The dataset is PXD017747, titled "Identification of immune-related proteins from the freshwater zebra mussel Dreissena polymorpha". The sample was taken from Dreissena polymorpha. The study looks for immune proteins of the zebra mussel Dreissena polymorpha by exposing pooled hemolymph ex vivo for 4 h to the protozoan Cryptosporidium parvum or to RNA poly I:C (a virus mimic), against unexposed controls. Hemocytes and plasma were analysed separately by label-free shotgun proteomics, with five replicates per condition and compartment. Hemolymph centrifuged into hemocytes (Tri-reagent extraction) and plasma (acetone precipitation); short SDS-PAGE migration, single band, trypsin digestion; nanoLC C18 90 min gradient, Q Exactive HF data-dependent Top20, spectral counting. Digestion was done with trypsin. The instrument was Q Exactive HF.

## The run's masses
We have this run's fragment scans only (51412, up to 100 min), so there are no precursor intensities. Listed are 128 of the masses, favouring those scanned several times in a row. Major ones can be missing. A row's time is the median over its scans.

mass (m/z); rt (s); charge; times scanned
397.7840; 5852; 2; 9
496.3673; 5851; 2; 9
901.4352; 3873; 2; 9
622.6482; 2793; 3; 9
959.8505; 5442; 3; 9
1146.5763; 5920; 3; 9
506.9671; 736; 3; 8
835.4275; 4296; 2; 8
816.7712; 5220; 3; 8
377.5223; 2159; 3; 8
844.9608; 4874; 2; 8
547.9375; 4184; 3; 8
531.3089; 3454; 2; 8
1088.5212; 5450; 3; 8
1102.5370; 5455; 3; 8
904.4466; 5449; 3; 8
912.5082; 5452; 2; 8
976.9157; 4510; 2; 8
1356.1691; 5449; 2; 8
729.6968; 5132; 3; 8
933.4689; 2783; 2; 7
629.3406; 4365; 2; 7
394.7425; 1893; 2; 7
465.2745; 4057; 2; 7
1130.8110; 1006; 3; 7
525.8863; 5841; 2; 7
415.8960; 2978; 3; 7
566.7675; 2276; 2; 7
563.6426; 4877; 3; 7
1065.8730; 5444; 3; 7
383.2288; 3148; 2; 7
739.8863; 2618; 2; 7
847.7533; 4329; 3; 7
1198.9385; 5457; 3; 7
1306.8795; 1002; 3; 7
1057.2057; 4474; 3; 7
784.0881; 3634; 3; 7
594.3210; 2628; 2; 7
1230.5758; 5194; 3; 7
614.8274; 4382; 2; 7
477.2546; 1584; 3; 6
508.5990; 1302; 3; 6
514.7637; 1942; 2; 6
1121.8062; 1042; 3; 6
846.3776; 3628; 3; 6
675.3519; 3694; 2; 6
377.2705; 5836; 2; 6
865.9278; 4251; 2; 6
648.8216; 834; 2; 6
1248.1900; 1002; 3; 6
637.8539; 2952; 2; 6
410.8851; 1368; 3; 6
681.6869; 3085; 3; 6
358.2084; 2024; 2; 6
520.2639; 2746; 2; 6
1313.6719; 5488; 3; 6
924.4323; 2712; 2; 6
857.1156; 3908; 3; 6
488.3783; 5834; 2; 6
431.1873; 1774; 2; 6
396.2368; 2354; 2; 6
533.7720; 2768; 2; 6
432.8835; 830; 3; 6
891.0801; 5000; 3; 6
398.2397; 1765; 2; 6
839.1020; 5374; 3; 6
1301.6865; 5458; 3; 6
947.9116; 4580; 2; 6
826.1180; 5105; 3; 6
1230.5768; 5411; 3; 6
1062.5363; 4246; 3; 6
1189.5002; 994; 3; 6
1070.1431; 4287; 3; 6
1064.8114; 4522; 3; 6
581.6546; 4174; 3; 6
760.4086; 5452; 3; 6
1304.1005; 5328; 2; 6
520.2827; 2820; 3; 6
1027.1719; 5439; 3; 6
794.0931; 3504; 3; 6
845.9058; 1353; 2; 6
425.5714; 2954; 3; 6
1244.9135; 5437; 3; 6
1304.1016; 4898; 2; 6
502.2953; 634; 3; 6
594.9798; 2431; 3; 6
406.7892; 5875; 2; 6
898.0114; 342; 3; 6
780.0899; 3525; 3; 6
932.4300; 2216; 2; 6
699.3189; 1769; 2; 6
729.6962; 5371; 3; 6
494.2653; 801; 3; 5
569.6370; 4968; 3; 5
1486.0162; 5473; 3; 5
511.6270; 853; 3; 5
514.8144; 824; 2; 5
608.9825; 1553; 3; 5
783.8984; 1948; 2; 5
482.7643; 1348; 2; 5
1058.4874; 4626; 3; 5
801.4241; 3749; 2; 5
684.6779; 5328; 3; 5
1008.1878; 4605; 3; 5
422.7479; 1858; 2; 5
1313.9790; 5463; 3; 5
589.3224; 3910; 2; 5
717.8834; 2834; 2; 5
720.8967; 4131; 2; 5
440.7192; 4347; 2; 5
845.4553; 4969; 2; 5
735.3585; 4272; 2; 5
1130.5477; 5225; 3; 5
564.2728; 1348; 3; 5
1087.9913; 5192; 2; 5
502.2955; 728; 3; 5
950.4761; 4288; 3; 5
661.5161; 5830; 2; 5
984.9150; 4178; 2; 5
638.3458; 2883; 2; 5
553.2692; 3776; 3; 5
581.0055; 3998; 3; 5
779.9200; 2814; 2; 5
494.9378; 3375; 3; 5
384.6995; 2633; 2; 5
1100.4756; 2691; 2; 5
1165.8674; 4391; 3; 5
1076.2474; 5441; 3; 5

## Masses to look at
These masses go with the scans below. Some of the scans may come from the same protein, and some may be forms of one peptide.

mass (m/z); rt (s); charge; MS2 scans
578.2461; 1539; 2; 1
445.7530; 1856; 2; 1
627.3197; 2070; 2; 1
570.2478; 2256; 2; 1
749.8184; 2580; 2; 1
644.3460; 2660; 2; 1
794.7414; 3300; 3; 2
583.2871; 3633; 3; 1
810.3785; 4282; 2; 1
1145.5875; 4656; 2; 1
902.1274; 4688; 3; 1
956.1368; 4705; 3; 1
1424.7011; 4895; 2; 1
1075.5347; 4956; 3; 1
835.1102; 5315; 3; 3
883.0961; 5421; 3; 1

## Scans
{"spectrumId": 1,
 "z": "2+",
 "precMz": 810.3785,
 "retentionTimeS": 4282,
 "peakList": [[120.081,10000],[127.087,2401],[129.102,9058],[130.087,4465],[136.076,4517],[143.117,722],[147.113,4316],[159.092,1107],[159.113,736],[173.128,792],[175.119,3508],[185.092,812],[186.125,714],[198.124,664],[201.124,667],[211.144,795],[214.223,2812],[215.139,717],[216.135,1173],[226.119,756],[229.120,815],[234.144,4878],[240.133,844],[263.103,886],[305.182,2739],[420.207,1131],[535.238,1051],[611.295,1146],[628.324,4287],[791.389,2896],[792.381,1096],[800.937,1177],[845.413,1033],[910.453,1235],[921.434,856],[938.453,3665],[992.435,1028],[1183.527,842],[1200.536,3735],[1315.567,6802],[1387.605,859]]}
Assignment: RLWGDYFFDDASK, probability 99%
Identified fragments:
147.11: y1
234.14: y2
305.18: y3
420.21: y4
535.24: y5
992.44: y8
628.32: b5
791.39: b6
938.45: b7
1200.54: b9
1315.57: b10
129.10: y1-H2O
130.09: y1-NH3
216.14: y2-H2O
611.30: b5-NH3
921.43: b7-NH3
1183.53: b9-NH3
910.45: a7
263.10: FD internal
120.08: imm F
136.08: imm Y
159.09: imm W

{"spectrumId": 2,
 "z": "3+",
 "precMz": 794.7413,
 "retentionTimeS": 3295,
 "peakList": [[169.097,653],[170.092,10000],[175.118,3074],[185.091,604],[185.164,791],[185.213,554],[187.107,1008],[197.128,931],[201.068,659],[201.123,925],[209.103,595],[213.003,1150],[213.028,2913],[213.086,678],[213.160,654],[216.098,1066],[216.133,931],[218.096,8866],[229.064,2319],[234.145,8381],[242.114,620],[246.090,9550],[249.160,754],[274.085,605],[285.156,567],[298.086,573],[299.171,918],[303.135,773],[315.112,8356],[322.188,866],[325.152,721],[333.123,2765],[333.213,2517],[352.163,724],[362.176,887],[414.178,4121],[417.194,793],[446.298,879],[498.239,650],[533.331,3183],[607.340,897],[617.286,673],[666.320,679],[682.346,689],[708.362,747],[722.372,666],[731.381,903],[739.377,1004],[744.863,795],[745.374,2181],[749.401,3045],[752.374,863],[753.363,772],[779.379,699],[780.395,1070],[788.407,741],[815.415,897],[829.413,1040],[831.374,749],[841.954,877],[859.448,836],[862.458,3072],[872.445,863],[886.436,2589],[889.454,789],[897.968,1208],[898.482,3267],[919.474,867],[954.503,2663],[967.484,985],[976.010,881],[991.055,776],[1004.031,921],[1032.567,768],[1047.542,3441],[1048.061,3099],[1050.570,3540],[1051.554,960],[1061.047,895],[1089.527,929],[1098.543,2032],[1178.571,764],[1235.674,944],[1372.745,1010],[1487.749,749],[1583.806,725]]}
Assignment: unknown

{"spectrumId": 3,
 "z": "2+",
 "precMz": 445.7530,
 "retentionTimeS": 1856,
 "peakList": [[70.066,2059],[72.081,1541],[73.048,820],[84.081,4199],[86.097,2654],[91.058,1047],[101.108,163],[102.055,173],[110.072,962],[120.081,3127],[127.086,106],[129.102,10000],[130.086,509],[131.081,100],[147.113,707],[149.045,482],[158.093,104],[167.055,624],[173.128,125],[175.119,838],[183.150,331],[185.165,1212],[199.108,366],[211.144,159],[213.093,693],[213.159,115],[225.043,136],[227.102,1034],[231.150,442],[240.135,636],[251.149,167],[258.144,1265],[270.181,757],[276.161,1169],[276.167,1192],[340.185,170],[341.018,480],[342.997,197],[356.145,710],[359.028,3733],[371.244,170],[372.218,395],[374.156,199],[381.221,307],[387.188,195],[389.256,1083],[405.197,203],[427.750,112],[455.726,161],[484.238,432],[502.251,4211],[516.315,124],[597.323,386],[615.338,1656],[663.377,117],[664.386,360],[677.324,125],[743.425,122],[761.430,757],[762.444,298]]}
Assignment: FKIPEEK, probability 99%
Identified fragments:
147.11: y1
276.16: y2
405.20: y3
502.25: y4
615.34: y5
743.43: y6
372.22: y6²⁺
276.17: b2
389.26: b3
129.10: y1-H2O
130.09: y1-NH3
258.14: y2-H2O
387.19: y3-H2O
484.24: y4-H2O
597.32: y5-H2O
371.24: b3-H2O
340.19: IPE internal
356.15: PEE internal
70.07: imm P
84.08: imm K-NH3
86.10: imm L/I
101.11: imm K
102.06: imm E
120.08: imm F

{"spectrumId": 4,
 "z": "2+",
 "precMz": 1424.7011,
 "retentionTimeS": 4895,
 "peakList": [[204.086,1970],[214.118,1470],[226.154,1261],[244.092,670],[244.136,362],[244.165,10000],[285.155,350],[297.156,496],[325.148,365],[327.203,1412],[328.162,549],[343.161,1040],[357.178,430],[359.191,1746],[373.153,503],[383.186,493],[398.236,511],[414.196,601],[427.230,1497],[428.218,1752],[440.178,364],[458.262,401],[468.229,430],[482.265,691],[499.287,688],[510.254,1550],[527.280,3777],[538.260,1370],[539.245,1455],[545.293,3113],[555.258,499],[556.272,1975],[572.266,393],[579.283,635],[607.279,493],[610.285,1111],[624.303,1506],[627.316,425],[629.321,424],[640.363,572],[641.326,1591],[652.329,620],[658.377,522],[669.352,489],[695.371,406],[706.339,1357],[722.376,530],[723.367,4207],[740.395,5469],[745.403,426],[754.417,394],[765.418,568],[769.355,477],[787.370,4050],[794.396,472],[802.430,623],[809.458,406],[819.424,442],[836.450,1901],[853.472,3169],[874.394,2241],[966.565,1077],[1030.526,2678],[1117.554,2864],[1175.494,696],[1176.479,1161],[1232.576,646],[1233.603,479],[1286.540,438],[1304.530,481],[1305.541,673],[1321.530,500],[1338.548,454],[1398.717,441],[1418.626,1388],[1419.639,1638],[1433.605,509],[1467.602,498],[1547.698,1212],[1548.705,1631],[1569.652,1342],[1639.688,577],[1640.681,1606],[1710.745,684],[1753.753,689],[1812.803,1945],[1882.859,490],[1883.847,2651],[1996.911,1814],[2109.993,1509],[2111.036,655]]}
Assignment: AIENVNVIIATYEGEDSPMGSISVDPK, probability 99%
Identified fragments:
244.17: y2
359.19: y3
458.26: y4
545.29: y5
658.38: y6
745.40: y7
802.43: y8
1030.53: y10
1117.55: y11
1232.58: y12
1418.63: y14
1547.70: y15
1710.75: y16
1882.86: y18
428.22: b4
527.28: b5
641.33: b6
740.40: b7
853.47: b8
966.57: b9
226.15: y2-H2O
640.36: y6-H2O
510.25: b5-NH3
624.30: b6-NH3
722.38: b7-H2O
723.37: b7-NH3
836.45: b8-NH3
499.29: a5
214.12: NV internal
244.09: EN internal
325.15: ENV-H2O internal
327.20: NVI internal
328.16: NVN internal
343.16: ENV internal
357.18: IEN internal
373.15: SPMG internal
427.23: NVNV internal
1419.64: y14 M+1
1548.71: y15 M+1

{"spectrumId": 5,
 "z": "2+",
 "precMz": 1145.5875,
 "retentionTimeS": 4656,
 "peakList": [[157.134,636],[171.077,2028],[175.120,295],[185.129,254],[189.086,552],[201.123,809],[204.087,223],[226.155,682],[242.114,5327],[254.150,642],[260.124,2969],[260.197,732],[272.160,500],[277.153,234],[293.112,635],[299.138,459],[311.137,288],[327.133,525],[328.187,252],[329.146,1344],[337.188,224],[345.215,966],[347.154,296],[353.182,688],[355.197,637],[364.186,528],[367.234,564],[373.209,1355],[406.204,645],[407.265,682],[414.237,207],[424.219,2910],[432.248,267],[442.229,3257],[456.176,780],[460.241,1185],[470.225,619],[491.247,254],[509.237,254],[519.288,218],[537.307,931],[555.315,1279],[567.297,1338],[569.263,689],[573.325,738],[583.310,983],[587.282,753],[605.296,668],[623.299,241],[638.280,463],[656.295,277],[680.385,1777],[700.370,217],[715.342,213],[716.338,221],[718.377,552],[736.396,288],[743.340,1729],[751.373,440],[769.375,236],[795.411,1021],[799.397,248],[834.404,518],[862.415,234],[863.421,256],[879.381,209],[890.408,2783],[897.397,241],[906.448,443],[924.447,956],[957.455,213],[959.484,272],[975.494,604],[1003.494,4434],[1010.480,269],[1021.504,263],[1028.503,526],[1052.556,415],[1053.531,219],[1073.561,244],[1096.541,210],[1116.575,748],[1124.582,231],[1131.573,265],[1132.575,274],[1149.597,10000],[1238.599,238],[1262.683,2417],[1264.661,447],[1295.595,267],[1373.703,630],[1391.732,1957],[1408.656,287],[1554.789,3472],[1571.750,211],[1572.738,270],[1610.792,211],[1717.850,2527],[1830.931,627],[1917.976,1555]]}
Assignment: STAISLYYEIPKEDLC[Carbamidomethyl]FIK, probability 99%
Identified fragments:
260.20: y2
407.27: y3
567.30: y4
680.39: y5
795.41: y6
924.45: y7
1052.56: y8
1149.60: y9
1262.68: y10
1391.73: y11
1554.79: y12
1717.85: y13
1830.93: y14
1917.98: y15
959.48: y15²⁺
189.09: b2
260.12: b3
373.21: b4
460.24: b5
573.33: b6
736.40: b7
1028.50: b9
1610.79: b14
906.45: y7-H2O
1131.57: y9-H2O
1132.58: y9-NH3
1373.70: y11-H2O
769.38: y12-NH3²⁺
171.08: b2-H2O
242.11: b3-H2O
355.20: b4-H2O
442.23: b5-H2O
555.32: b6-H2O
718.38: b7-H2O
1010.48: b9-H2O
345.22: a4
432.25: a5
157.13: AI-CO internal
185.13: AI internal
201.12: IS internal
226.16: PK internal
254.15: AIS-H2O internal
272.16: AIS internal
277.15: LY internal
293.11: YE internal
299.14: YY-CO internal
327.13: YY internal
364.19: SLY internal
456.18: YYE internal
470.23: PKED internal
569.26: LYYE internal
583.31: PKEDL internal
743.34: PKEDLC[Carbamidomethyl] internal

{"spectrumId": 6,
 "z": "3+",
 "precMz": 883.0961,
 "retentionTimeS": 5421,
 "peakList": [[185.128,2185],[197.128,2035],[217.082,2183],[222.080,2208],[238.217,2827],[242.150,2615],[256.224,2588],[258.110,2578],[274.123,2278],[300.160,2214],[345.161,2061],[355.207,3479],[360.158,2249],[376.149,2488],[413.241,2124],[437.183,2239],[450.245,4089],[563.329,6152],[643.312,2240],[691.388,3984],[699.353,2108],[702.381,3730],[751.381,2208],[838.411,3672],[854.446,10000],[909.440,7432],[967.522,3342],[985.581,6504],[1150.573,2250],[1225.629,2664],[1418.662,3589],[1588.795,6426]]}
Assignment: MDLALLTLQC[Carbamidomethyl]DM[Oxidation]EELYQIFQR selected as M+1, probability 85%; alternatively M[Oxidation]DLALLTLQC[Carbamidomethyl]DMEELYQIFQR selected as M+1, probability 5%
Identified fragments, taking the likeliest candidate:
450.25: y3
563.33: y4
691.39: y5
854.45: y6
1225.63: y9
360.16: b3
413.24: DLAL internal

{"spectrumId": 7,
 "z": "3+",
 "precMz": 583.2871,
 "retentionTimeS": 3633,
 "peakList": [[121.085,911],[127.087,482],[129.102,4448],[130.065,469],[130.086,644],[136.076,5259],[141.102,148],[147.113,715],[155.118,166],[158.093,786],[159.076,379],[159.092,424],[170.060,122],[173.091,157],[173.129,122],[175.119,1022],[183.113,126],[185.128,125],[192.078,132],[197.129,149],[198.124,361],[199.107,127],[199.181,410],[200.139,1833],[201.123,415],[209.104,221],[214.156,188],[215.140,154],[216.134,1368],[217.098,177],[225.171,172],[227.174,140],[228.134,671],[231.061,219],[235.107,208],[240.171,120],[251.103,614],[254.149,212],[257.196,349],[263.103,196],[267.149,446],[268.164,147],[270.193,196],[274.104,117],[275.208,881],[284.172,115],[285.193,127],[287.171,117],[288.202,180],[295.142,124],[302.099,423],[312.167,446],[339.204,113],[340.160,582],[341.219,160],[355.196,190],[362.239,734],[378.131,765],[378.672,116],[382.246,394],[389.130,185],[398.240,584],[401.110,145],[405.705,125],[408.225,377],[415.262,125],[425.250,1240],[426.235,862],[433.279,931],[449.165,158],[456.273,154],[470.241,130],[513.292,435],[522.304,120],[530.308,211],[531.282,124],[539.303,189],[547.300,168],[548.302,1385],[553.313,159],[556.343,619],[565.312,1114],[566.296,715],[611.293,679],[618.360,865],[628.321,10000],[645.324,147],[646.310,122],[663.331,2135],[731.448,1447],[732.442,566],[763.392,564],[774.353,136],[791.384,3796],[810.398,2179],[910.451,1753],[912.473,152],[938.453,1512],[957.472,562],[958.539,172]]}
Relative to scan 1, the neutral mass is about 128.10 Da heavier. Shared peaks include scan 1's b5, b6, b7 and y1. Shifted by that mass: scan 1's y2 to 362.24 (y3 here), y3 to 433.28 (y4 here), y4 to 548.30 (y5 here), y5 to 663.33 (y6 here).
Assignment: RLWGDYFFDDASKK, probability 99%
Identified fragments:
147.11: y1
275.21: y2
362.24: y3
433.28: y4
548.30: y5
663.33: y6
810.40: y7
405.71: y7²⁺
957.47: y8
270.19: b2
456.27: b3
513.29: b4
628.32: b5
791.38: b6
938.45: b7
129.10: y1-H2O
130.09: y1-NH3
257.20: y2-H2O
415.26: y4-H2O
531.28: y5-NH3
645.32: y6-H2O
646.31: y6-NH3
127.09: b2-NH3²⁺
611.29: b5-NH3
774.35: b6-NH3
763.39: a6
159.08: AS internal
198.12: SK-H2O internal
216.13: SK internal
231.06: DD internal
235.11: FD-CO internal
263.10: FD internal
267.15: FF-CO internal
274.10: DAS internal
287.17: ASK internal
295.14: FF internal
302.10: DDA internal
378.13: FDD internal
389.13: DDAS internal
449.17: FDDA internal
136.08: imm Y
159.09: imm W

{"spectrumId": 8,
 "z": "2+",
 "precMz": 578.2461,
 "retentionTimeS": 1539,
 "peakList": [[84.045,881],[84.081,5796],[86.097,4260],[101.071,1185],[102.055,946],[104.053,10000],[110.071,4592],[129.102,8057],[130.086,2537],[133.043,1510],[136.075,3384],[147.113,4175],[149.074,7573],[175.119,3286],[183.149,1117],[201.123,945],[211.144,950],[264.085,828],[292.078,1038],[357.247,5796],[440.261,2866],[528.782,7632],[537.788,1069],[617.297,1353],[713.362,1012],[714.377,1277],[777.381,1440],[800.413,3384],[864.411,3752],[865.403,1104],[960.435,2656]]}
Assignment: MC[Carbamidomethyl]SGDM[Oxidation]TPLK, probability 90%
Identified fragments:
147.11: y1
357.25: y3
777.38: y7
864.41: y8
292.08: b2
129.10: y1-H2O
130.09: y1-NH3
800.41: y8-CH4SO
264.09: a2
84.08: imm K-NH3
86.10: imm L/I
104.05: imm M
133.04: imm C(cam)

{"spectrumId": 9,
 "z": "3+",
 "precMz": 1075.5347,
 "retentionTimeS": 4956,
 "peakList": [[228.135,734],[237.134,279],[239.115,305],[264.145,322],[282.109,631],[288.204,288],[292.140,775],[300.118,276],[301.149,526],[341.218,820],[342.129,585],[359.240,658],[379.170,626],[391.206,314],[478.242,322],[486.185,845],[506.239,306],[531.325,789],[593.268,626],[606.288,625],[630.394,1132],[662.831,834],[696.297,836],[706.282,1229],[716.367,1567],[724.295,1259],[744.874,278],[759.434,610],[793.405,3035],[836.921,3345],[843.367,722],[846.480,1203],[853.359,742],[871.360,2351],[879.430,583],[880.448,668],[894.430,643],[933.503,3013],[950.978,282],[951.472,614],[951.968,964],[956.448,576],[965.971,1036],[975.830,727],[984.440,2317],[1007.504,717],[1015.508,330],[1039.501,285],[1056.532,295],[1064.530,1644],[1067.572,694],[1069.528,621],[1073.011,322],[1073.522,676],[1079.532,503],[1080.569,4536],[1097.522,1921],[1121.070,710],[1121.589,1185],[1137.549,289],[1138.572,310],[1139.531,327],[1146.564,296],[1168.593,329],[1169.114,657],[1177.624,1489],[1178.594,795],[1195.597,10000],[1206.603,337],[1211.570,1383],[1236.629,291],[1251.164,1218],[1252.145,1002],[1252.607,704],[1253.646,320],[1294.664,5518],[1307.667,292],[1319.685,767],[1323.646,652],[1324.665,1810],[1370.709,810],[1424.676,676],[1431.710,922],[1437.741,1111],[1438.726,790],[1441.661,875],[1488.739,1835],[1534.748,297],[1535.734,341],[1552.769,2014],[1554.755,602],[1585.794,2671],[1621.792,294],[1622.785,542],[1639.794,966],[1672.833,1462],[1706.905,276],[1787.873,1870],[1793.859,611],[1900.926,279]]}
Assignment: SPDGETHFLINLIDSPGHVDFSSEVTAALR, probability 99%
Identified fragments:
288.20: y2
359.24: y3
531.33: y5
630.39: y6
759.43: y7
846.48: y8
933.50: y9
1080.57: y10
1195.60: y11
1294.66: y12
1431.71: y13
716.37: y13²⁺
1488.74: y14
744.87: y14²⁺
1585.79: y15
793.41: y15²⁺
1672.83: y16
836.92: y16²⁺
1787.87: y17
894.43: y17²⁺
1900.93: y18
950.98: y18²⁺
1007.50: y19²⁺
1064.53: y20²⁺
1121.07: y21²⁺
1177.62: y22²⁺
1251.16: y23²⁺
1319.69: y24²⁺
975.83: y27³⁺
300.12: b3
486.19: b5
724.30: b7
871.36: b8
984.44: b9
1097.52: b10
1211.57: b11
606.29: b11²⁺
1324.67: b12
662.83: b12²⁺
1437.74: b13
1552.77: b14
1639.79: b15
1793.86: b17
965.97: b18²⁺
1015.51: b19²⁺
1073.01: b20²⁺
1146.56: b21²⁺
1169.11: y22-NH3²⁺
282.11: b3-H2O
706.28: b7-H2O
853.36: b8-H2O
1079.53: b10-H2O
1534.75: b14-H2O
1535.73: b14-NH3
1621.79: b15-H2O
1622.79: b15-NH3
1137.55: b21-H2O²⁺
1424.68: b27-H2O²⁺
696.30: a7
843.37: a8
956.45: a9
1069.53: prec-H2O³⁺
228.14: IN internal
237.13: HV internal
239.12: TH internal
292.14: PGH internal
341.22: LIN internal
379.17: SPGH internal
391.21: PGHV internal
506.24: PGHVD internal
951.47: y18²⁺ M+1
951.97: y18²⁺ M+2
1073.52: b20²⁺ M+1

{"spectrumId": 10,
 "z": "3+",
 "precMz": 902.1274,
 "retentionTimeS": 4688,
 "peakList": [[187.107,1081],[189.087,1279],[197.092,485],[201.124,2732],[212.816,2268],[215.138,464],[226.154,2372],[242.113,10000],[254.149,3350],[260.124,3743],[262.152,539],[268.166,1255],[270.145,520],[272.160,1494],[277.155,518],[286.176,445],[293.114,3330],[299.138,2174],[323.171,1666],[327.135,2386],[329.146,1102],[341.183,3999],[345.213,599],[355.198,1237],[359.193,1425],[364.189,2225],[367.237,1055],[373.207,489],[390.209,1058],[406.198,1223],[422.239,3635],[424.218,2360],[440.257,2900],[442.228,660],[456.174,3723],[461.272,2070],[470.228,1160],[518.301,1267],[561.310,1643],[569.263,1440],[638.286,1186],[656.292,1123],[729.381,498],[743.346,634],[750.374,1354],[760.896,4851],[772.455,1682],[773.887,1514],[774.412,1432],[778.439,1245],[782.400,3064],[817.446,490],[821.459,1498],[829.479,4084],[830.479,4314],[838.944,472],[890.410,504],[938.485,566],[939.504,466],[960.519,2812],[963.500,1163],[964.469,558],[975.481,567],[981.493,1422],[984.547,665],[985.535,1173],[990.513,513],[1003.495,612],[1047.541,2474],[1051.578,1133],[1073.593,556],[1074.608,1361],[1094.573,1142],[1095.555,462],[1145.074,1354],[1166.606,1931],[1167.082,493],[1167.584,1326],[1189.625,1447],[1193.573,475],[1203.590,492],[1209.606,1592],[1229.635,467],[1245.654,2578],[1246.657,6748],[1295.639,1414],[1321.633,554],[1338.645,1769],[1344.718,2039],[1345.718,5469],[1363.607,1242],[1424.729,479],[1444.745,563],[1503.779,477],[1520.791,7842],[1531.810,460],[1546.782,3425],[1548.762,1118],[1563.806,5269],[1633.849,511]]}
Against scan 5, the neutral mass is about 414.20 Da heavier. Shared peaks include that scan's b2, b3 and b4. Shifted by that mass: that scan's y3 to 821.46 (y6 here), y4 to 981.49 (y7 here), y5 to 1094.57 (y8 here), y6 to 1209.61 (y9 here), y7 to 1338.65 (y10 here).
Assignment: STAISLYYEIPKEDLC[Carbamidomethyl]FIK[Carbamyl]QSR, probability 90%
Identified fragments:
262.15: y2
390.21: y3
561.31: y4
821.46: y6
981.49: y7
1094.57: y8
1209.61: y9
1338.65: y10
1563.81: y12
782.40: y12²⁺
838.94: y13²⁺
189.09: b2
260.12: b3
373.21: b4
964.47: y7-NH3
1321.63: y10-NH3
1546.78: y12-NH3
773.89: y12-NH3²⁺
242.11: b3-H2O
355.20: b4-H2O
442.23: b5-H2O
345.21: a4
254.15: AIS-H2O internal
268.17: TAI-H2O internal
272.16: AIS internal
286.18: TAI internal
364.19: SLY internal
406.20: YEI internal
456.17: YYE internal
470.23: PKED internal
569.26: LYYE internal

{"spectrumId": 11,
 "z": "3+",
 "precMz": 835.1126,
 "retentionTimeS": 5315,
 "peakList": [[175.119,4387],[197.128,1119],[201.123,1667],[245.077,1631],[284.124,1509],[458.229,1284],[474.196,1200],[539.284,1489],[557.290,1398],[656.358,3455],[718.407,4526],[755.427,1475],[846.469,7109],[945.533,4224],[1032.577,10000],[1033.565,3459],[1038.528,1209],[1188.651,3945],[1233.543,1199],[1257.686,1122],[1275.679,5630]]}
Assignment: VTDGALVVVDC[Carbamidomethyl]VSGVSVQTETVLR, probability 90%
Identified fragments:
175.12: y1
718.41: y6
846.47: y7
945.53: y8
1032.58: y9
1188.65: y11
1275.68: y12
201.12: b2
557.29: b6
656.36: b7
755.43: b8
1257.69: y12-H2O
539.28: b6-H2O
474.20: VVDC[Carbamidomethyl] internal

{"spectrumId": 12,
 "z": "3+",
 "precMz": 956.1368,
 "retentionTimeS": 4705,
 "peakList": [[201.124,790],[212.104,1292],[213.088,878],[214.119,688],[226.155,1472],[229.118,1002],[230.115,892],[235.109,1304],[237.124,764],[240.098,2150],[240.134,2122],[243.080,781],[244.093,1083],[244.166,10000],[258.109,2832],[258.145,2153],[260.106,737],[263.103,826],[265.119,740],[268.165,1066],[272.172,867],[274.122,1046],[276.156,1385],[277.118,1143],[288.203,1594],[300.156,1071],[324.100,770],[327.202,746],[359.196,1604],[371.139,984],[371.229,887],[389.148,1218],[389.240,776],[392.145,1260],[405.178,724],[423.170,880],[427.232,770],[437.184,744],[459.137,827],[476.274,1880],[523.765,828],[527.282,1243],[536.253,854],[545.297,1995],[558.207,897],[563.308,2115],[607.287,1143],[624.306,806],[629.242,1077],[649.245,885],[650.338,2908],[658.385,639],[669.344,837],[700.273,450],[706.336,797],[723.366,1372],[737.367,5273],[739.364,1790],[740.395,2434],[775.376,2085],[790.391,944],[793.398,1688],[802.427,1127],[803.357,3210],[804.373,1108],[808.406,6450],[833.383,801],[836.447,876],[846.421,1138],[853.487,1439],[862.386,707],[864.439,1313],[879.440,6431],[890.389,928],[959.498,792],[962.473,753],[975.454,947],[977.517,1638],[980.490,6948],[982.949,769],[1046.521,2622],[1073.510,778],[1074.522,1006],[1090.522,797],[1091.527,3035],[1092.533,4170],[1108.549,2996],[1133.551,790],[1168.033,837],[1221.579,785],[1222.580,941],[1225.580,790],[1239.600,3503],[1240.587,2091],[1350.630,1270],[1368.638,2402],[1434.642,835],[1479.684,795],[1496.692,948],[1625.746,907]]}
Assignment: AIENVNVIIATYEGEDSPM[Oxidation]GSISVDPK selected as M+2, probability 90%
Identified fragments:
244.17: y2
359.20: y3
545.30: y5
658.39: y6
802.43: y8
1046.52: y10
523.77: y10²⁺
1133.55: y11
1434.64: y14
527.28: b5
740.40: b7
853.49: b8
226.16: y2-H2O
624.31: b6-NH3
723.37: b7-NH3
836.45: b8-NH3
Another precursor seems to contribute: EKLC[Carbamidomethyl]YVALDFEQEMKTAASSSSLEK, 3+, precursor 955.46. Ions: b2 258.15, y2 276.16, b3 371.23, y3 389.24, y4 476.27, y5 563.31, y6 650.34, y7 737.37, b6 793.40, y8 808.41, y9 879.44, b8 977.52, y10 980.49, b13 1625.75

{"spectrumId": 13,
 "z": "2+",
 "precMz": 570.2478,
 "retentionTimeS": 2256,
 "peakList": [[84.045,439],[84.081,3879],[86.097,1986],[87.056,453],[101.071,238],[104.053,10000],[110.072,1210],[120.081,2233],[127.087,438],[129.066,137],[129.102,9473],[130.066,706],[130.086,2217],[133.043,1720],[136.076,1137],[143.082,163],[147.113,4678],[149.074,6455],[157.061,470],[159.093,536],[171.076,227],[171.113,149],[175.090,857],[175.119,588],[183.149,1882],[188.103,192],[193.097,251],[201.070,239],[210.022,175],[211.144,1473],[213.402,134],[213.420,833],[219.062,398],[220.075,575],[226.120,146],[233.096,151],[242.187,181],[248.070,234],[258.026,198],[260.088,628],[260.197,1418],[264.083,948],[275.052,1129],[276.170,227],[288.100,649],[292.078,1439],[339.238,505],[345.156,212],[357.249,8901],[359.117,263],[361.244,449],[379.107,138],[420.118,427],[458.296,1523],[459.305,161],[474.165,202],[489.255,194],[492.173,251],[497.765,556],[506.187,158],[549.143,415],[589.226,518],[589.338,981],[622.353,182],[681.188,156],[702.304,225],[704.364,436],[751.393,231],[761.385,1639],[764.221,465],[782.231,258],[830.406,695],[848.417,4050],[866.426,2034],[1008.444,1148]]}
Against scan 8, this peptide measures about 16.00 Da lighter. The peaks in common include scan 8's b2, y1 and y3. Moved by the same mass: that scan's y7 to 761.39, y8 to 848.42.
Assignment: MC[Carbamidomethyl]SGDMTPLK, probability 99%
Identified fragments:
147.11: y1
260.20: y2
357.25: y3
458.30: y4
589.34: y5
704.36: y6
761.39: y7
848.42: y8
1008.44: y9
292.08: b2
379.11: b3
129.10: y1-H2O
130.09: y1-NH3
242.19: y2-H2O
339.24: y3-H2O
830.41: y8-H2O
264.08: a2
183.15: PL-CO internal
211.14: PL internal
220.08: C[Carbamidomethyl]S-CO internal
233.10: MT internal
248.07: C[Carbamidomethyl]S internal
260.09: SGD internal
420.12: C[Carbamidomethyl]SGD internal
84.08: imm K-NH3
86.10: imm L/I
104.05: imm M
133.04: imm C(cam)

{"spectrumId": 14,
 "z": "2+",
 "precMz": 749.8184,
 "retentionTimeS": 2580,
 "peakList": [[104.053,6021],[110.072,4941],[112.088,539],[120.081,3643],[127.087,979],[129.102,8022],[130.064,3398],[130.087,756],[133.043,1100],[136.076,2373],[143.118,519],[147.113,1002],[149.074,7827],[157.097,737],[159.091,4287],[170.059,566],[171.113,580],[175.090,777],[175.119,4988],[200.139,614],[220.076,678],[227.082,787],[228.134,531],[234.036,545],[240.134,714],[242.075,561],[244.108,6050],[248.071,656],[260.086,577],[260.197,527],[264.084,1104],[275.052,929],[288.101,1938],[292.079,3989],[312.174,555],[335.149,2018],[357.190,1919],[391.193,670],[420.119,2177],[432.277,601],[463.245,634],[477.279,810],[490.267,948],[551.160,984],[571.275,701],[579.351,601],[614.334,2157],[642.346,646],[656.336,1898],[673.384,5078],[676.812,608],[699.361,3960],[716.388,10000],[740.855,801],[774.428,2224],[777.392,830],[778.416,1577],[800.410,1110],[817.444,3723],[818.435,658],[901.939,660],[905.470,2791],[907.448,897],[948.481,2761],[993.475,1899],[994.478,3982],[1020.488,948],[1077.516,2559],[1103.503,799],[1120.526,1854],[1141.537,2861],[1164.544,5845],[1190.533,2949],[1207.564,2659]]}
Compared with scan 13, this peptide measures about 359.14 Da heavier. The peaks in common include scan 13's b2. Moved by the same mass: that scan's y3 to 716.39 (y5 here), y4 to 817.44 (y6 here), y5 to 948.48 (y7 here), y7 to 1120.53 (y9 here), y8 to 1207.56 (y10 here).
Assignment: MC[Carbamidomethyl]SGDMTPLK[Carbamyl]C[Carbamidomethyl]R, probability 80%
Identified fragments:
175.12: y1
335.15: y2
716.39: y5
817.44: y6
948.48: y7
1120.53: y9
1207.56: y10
292.08: b2
551.16: b5
699.36: y5-NH3
800.41: y6-NH3
1103.50: y9-NH3
1190.53: y10-NH3
264.08: a2
242.08: SGD-H2O internal
260.09: SGD internal
420.12: C[Carbamidomethyl]SGD internal
104.05: imm M
112.09: imm R-NH3
133.04: imm C(cam)

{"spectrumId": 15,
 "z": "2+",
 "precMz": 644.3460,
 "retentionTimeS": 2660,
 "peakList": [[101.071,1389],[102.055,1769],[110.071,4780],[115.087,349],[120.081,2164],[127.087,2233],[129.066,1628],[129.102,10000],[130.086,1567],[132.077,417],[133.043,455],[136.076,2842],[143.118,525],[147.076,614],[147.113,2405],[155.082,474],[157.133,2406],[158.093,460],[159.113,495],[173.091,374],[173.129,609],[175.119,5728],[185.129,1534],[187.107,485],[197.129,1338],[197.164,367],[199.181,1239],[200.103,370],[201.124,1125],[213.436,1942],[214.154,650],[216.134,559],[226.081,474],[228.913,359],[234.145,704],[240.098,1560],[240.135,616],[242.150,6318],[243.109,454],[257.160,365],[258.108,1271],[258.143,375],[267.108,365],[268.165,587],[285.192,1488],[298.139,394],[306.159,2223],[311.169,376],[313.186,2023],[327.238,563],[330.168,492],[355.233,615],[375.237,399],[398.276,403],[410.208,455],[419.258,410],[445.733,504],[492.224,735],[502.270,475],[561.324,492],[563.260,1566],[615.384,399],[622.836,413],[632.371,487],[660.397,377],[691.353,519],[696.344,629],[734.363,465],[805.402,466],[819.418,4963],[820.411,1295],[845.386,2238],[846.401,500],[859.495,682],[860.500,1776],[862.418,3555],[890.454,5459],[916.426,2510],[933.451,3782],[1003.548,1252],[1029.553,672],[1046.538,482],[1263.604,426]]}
Assignment: AGIIAGAK[Carbamyl]AGEMR, probability 90%
Identified fragments:
175.12: y1
306.16: y2
492.22: y4
563.26: y5
734.36: y6
805.40: y7
862.42: y8
933.45: y9
1046.54: y10
129.07: b2
242.15: b3
355.23: b4
158.09: y1-NH3
845.39: y8-NH3
916.43: y9-NH3
101.07: a2
214.15: a3
327.24: a4
200.10: AGA internal
240.10: AGE-H2O internal
258.11: AGE internal
313.19: IAGA internal
102.06: imm E

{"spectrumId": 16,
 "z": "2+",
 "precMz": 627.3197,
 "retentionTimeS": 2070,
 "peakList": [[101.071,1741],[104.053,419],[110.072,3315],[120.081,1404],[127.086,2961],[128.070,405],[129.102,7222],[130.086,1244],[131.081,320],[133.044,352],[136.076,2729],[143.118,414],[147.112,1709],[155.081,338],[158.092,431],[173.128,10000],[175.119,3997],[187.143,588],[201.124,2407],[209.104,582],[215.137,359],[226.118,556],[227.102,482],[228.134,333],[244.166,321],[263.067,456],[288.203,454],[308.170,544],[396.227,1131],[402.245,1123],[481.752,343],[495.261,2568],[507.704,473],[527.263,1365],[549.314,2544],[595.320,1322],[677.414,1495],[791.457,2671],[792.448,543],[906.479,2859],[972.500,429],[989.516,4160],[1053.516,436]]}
Assignment: SIM[Oxidation]DNKFNIR, probability 99%
Identified fragments:
175.12: y1
288.20: y2
402.25: y3
549.31: y4
677.41: y5
791.46: y6
396.23: y6²⁺
906.48: y7
1053.52: y8
527.26: y8²⁺
201.12: b2
158.09: y1-NH3
989.52: y8-CH4SO
495.26: y8-CH4SO²⁺
173.13: a2
595.32: prec-CH4SO²⁺
228.13: NI internal
263.07: M[Oxidation]D internal
104.05: imm M
120.08: imm F

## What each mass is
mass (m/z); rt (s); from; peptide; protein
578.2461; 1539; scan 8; MC[Carbamidomethyl]SGDM[Oxidation]TPLK; Tr-type G domain-containing protein (A0A9D4K7C8)
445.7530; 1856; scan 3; FKIPEEK; Tr-type G domain-containing protein (A0A9D4K7C8)
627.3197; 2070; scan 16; SIM[Oxidation]DNKFNIR; Tr-type G domain-containing protein (A0A9D4K7C8)
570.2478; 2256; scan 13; MC[Carbamidomethyl]SGDMTPLK; Tr-type G domain-containing protein (A0A9D4K7C8)
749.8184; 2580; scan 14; MC[Carbamidomethyl]SGDMTPLK[Carbamyl]C[Carbamidomethyl]R (uncertain); Tr-type G domain-containing protein (A0A9D4K7C8), if the peptide is right
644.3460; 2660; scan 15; AGIIAGAK[Carbamyl]AGEMR; Tr-type G domain-containing protein (A0A9D4K7C8)
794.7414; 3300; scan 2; unassigned; -
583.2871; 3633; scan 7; RLWGDYFFDDASKK; Tr-type G domain-containing protein (A0A9D4K7C8)
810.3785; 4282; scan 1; RLWGDYFFDDASK; Tr-type G domain-containing protein (A0A9D4K7C8)
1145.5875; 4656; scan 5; STAISLYYEIPKEDLC[Carbamidomethyl]FIK; Tr-type G domain-containing protein (A0A9D4K7C8)
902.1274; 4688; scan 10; STAISLYYEIPKEDLC[Carbamidomethyl]FIK[Carbamyl]QSR; Tr-type G domain-containing protein (A0A9D4K7C8)
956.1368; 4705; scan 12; AIENVNVIIATYEGEDSPM[Oxidation]GSISVDPK selected as M+2; Tr-type G domain-containing protein (A0A9D4K7C8)
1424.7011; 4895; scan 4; AIENVNVIIATYEGEDSPMGSISVDPK; Tr-type G domain-containing protein (A0A9D4K7C8)
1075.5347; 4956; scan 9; SPDGETHFLINLIDSPGHVDFSSEVTAALR; Tr-type G domain-containing protein (A0A9D4K7C8)
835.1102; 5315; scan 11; VTDGALVVVDC[Carbamidomethyl]VSGVSVQTETVLR; Tr-type G domain-containing protein (A0A9D4K7C8)
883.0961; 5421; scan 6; MDLALLTLQC[Carbamidomethyl]DM[Oxidation]EELYQIFQR selected as M+1 (site uncertain); Tr-type G domain-containing protein (A0A9D4K7C8)

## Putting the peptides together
- Scans 1, 3, 4, 5, 6, 7, 8, 9, 10, 11, 12, 13, 15 and 16: 12 peptides of Tr-type G domain-containing protein (DPMN_107685, A0A9D4K7C8). These scans cover residues 11-20, 43-55, 72-147, 163-210, 238-244, 248-261 and 265-274 of its 689 residues. Scan 14 may belong here too.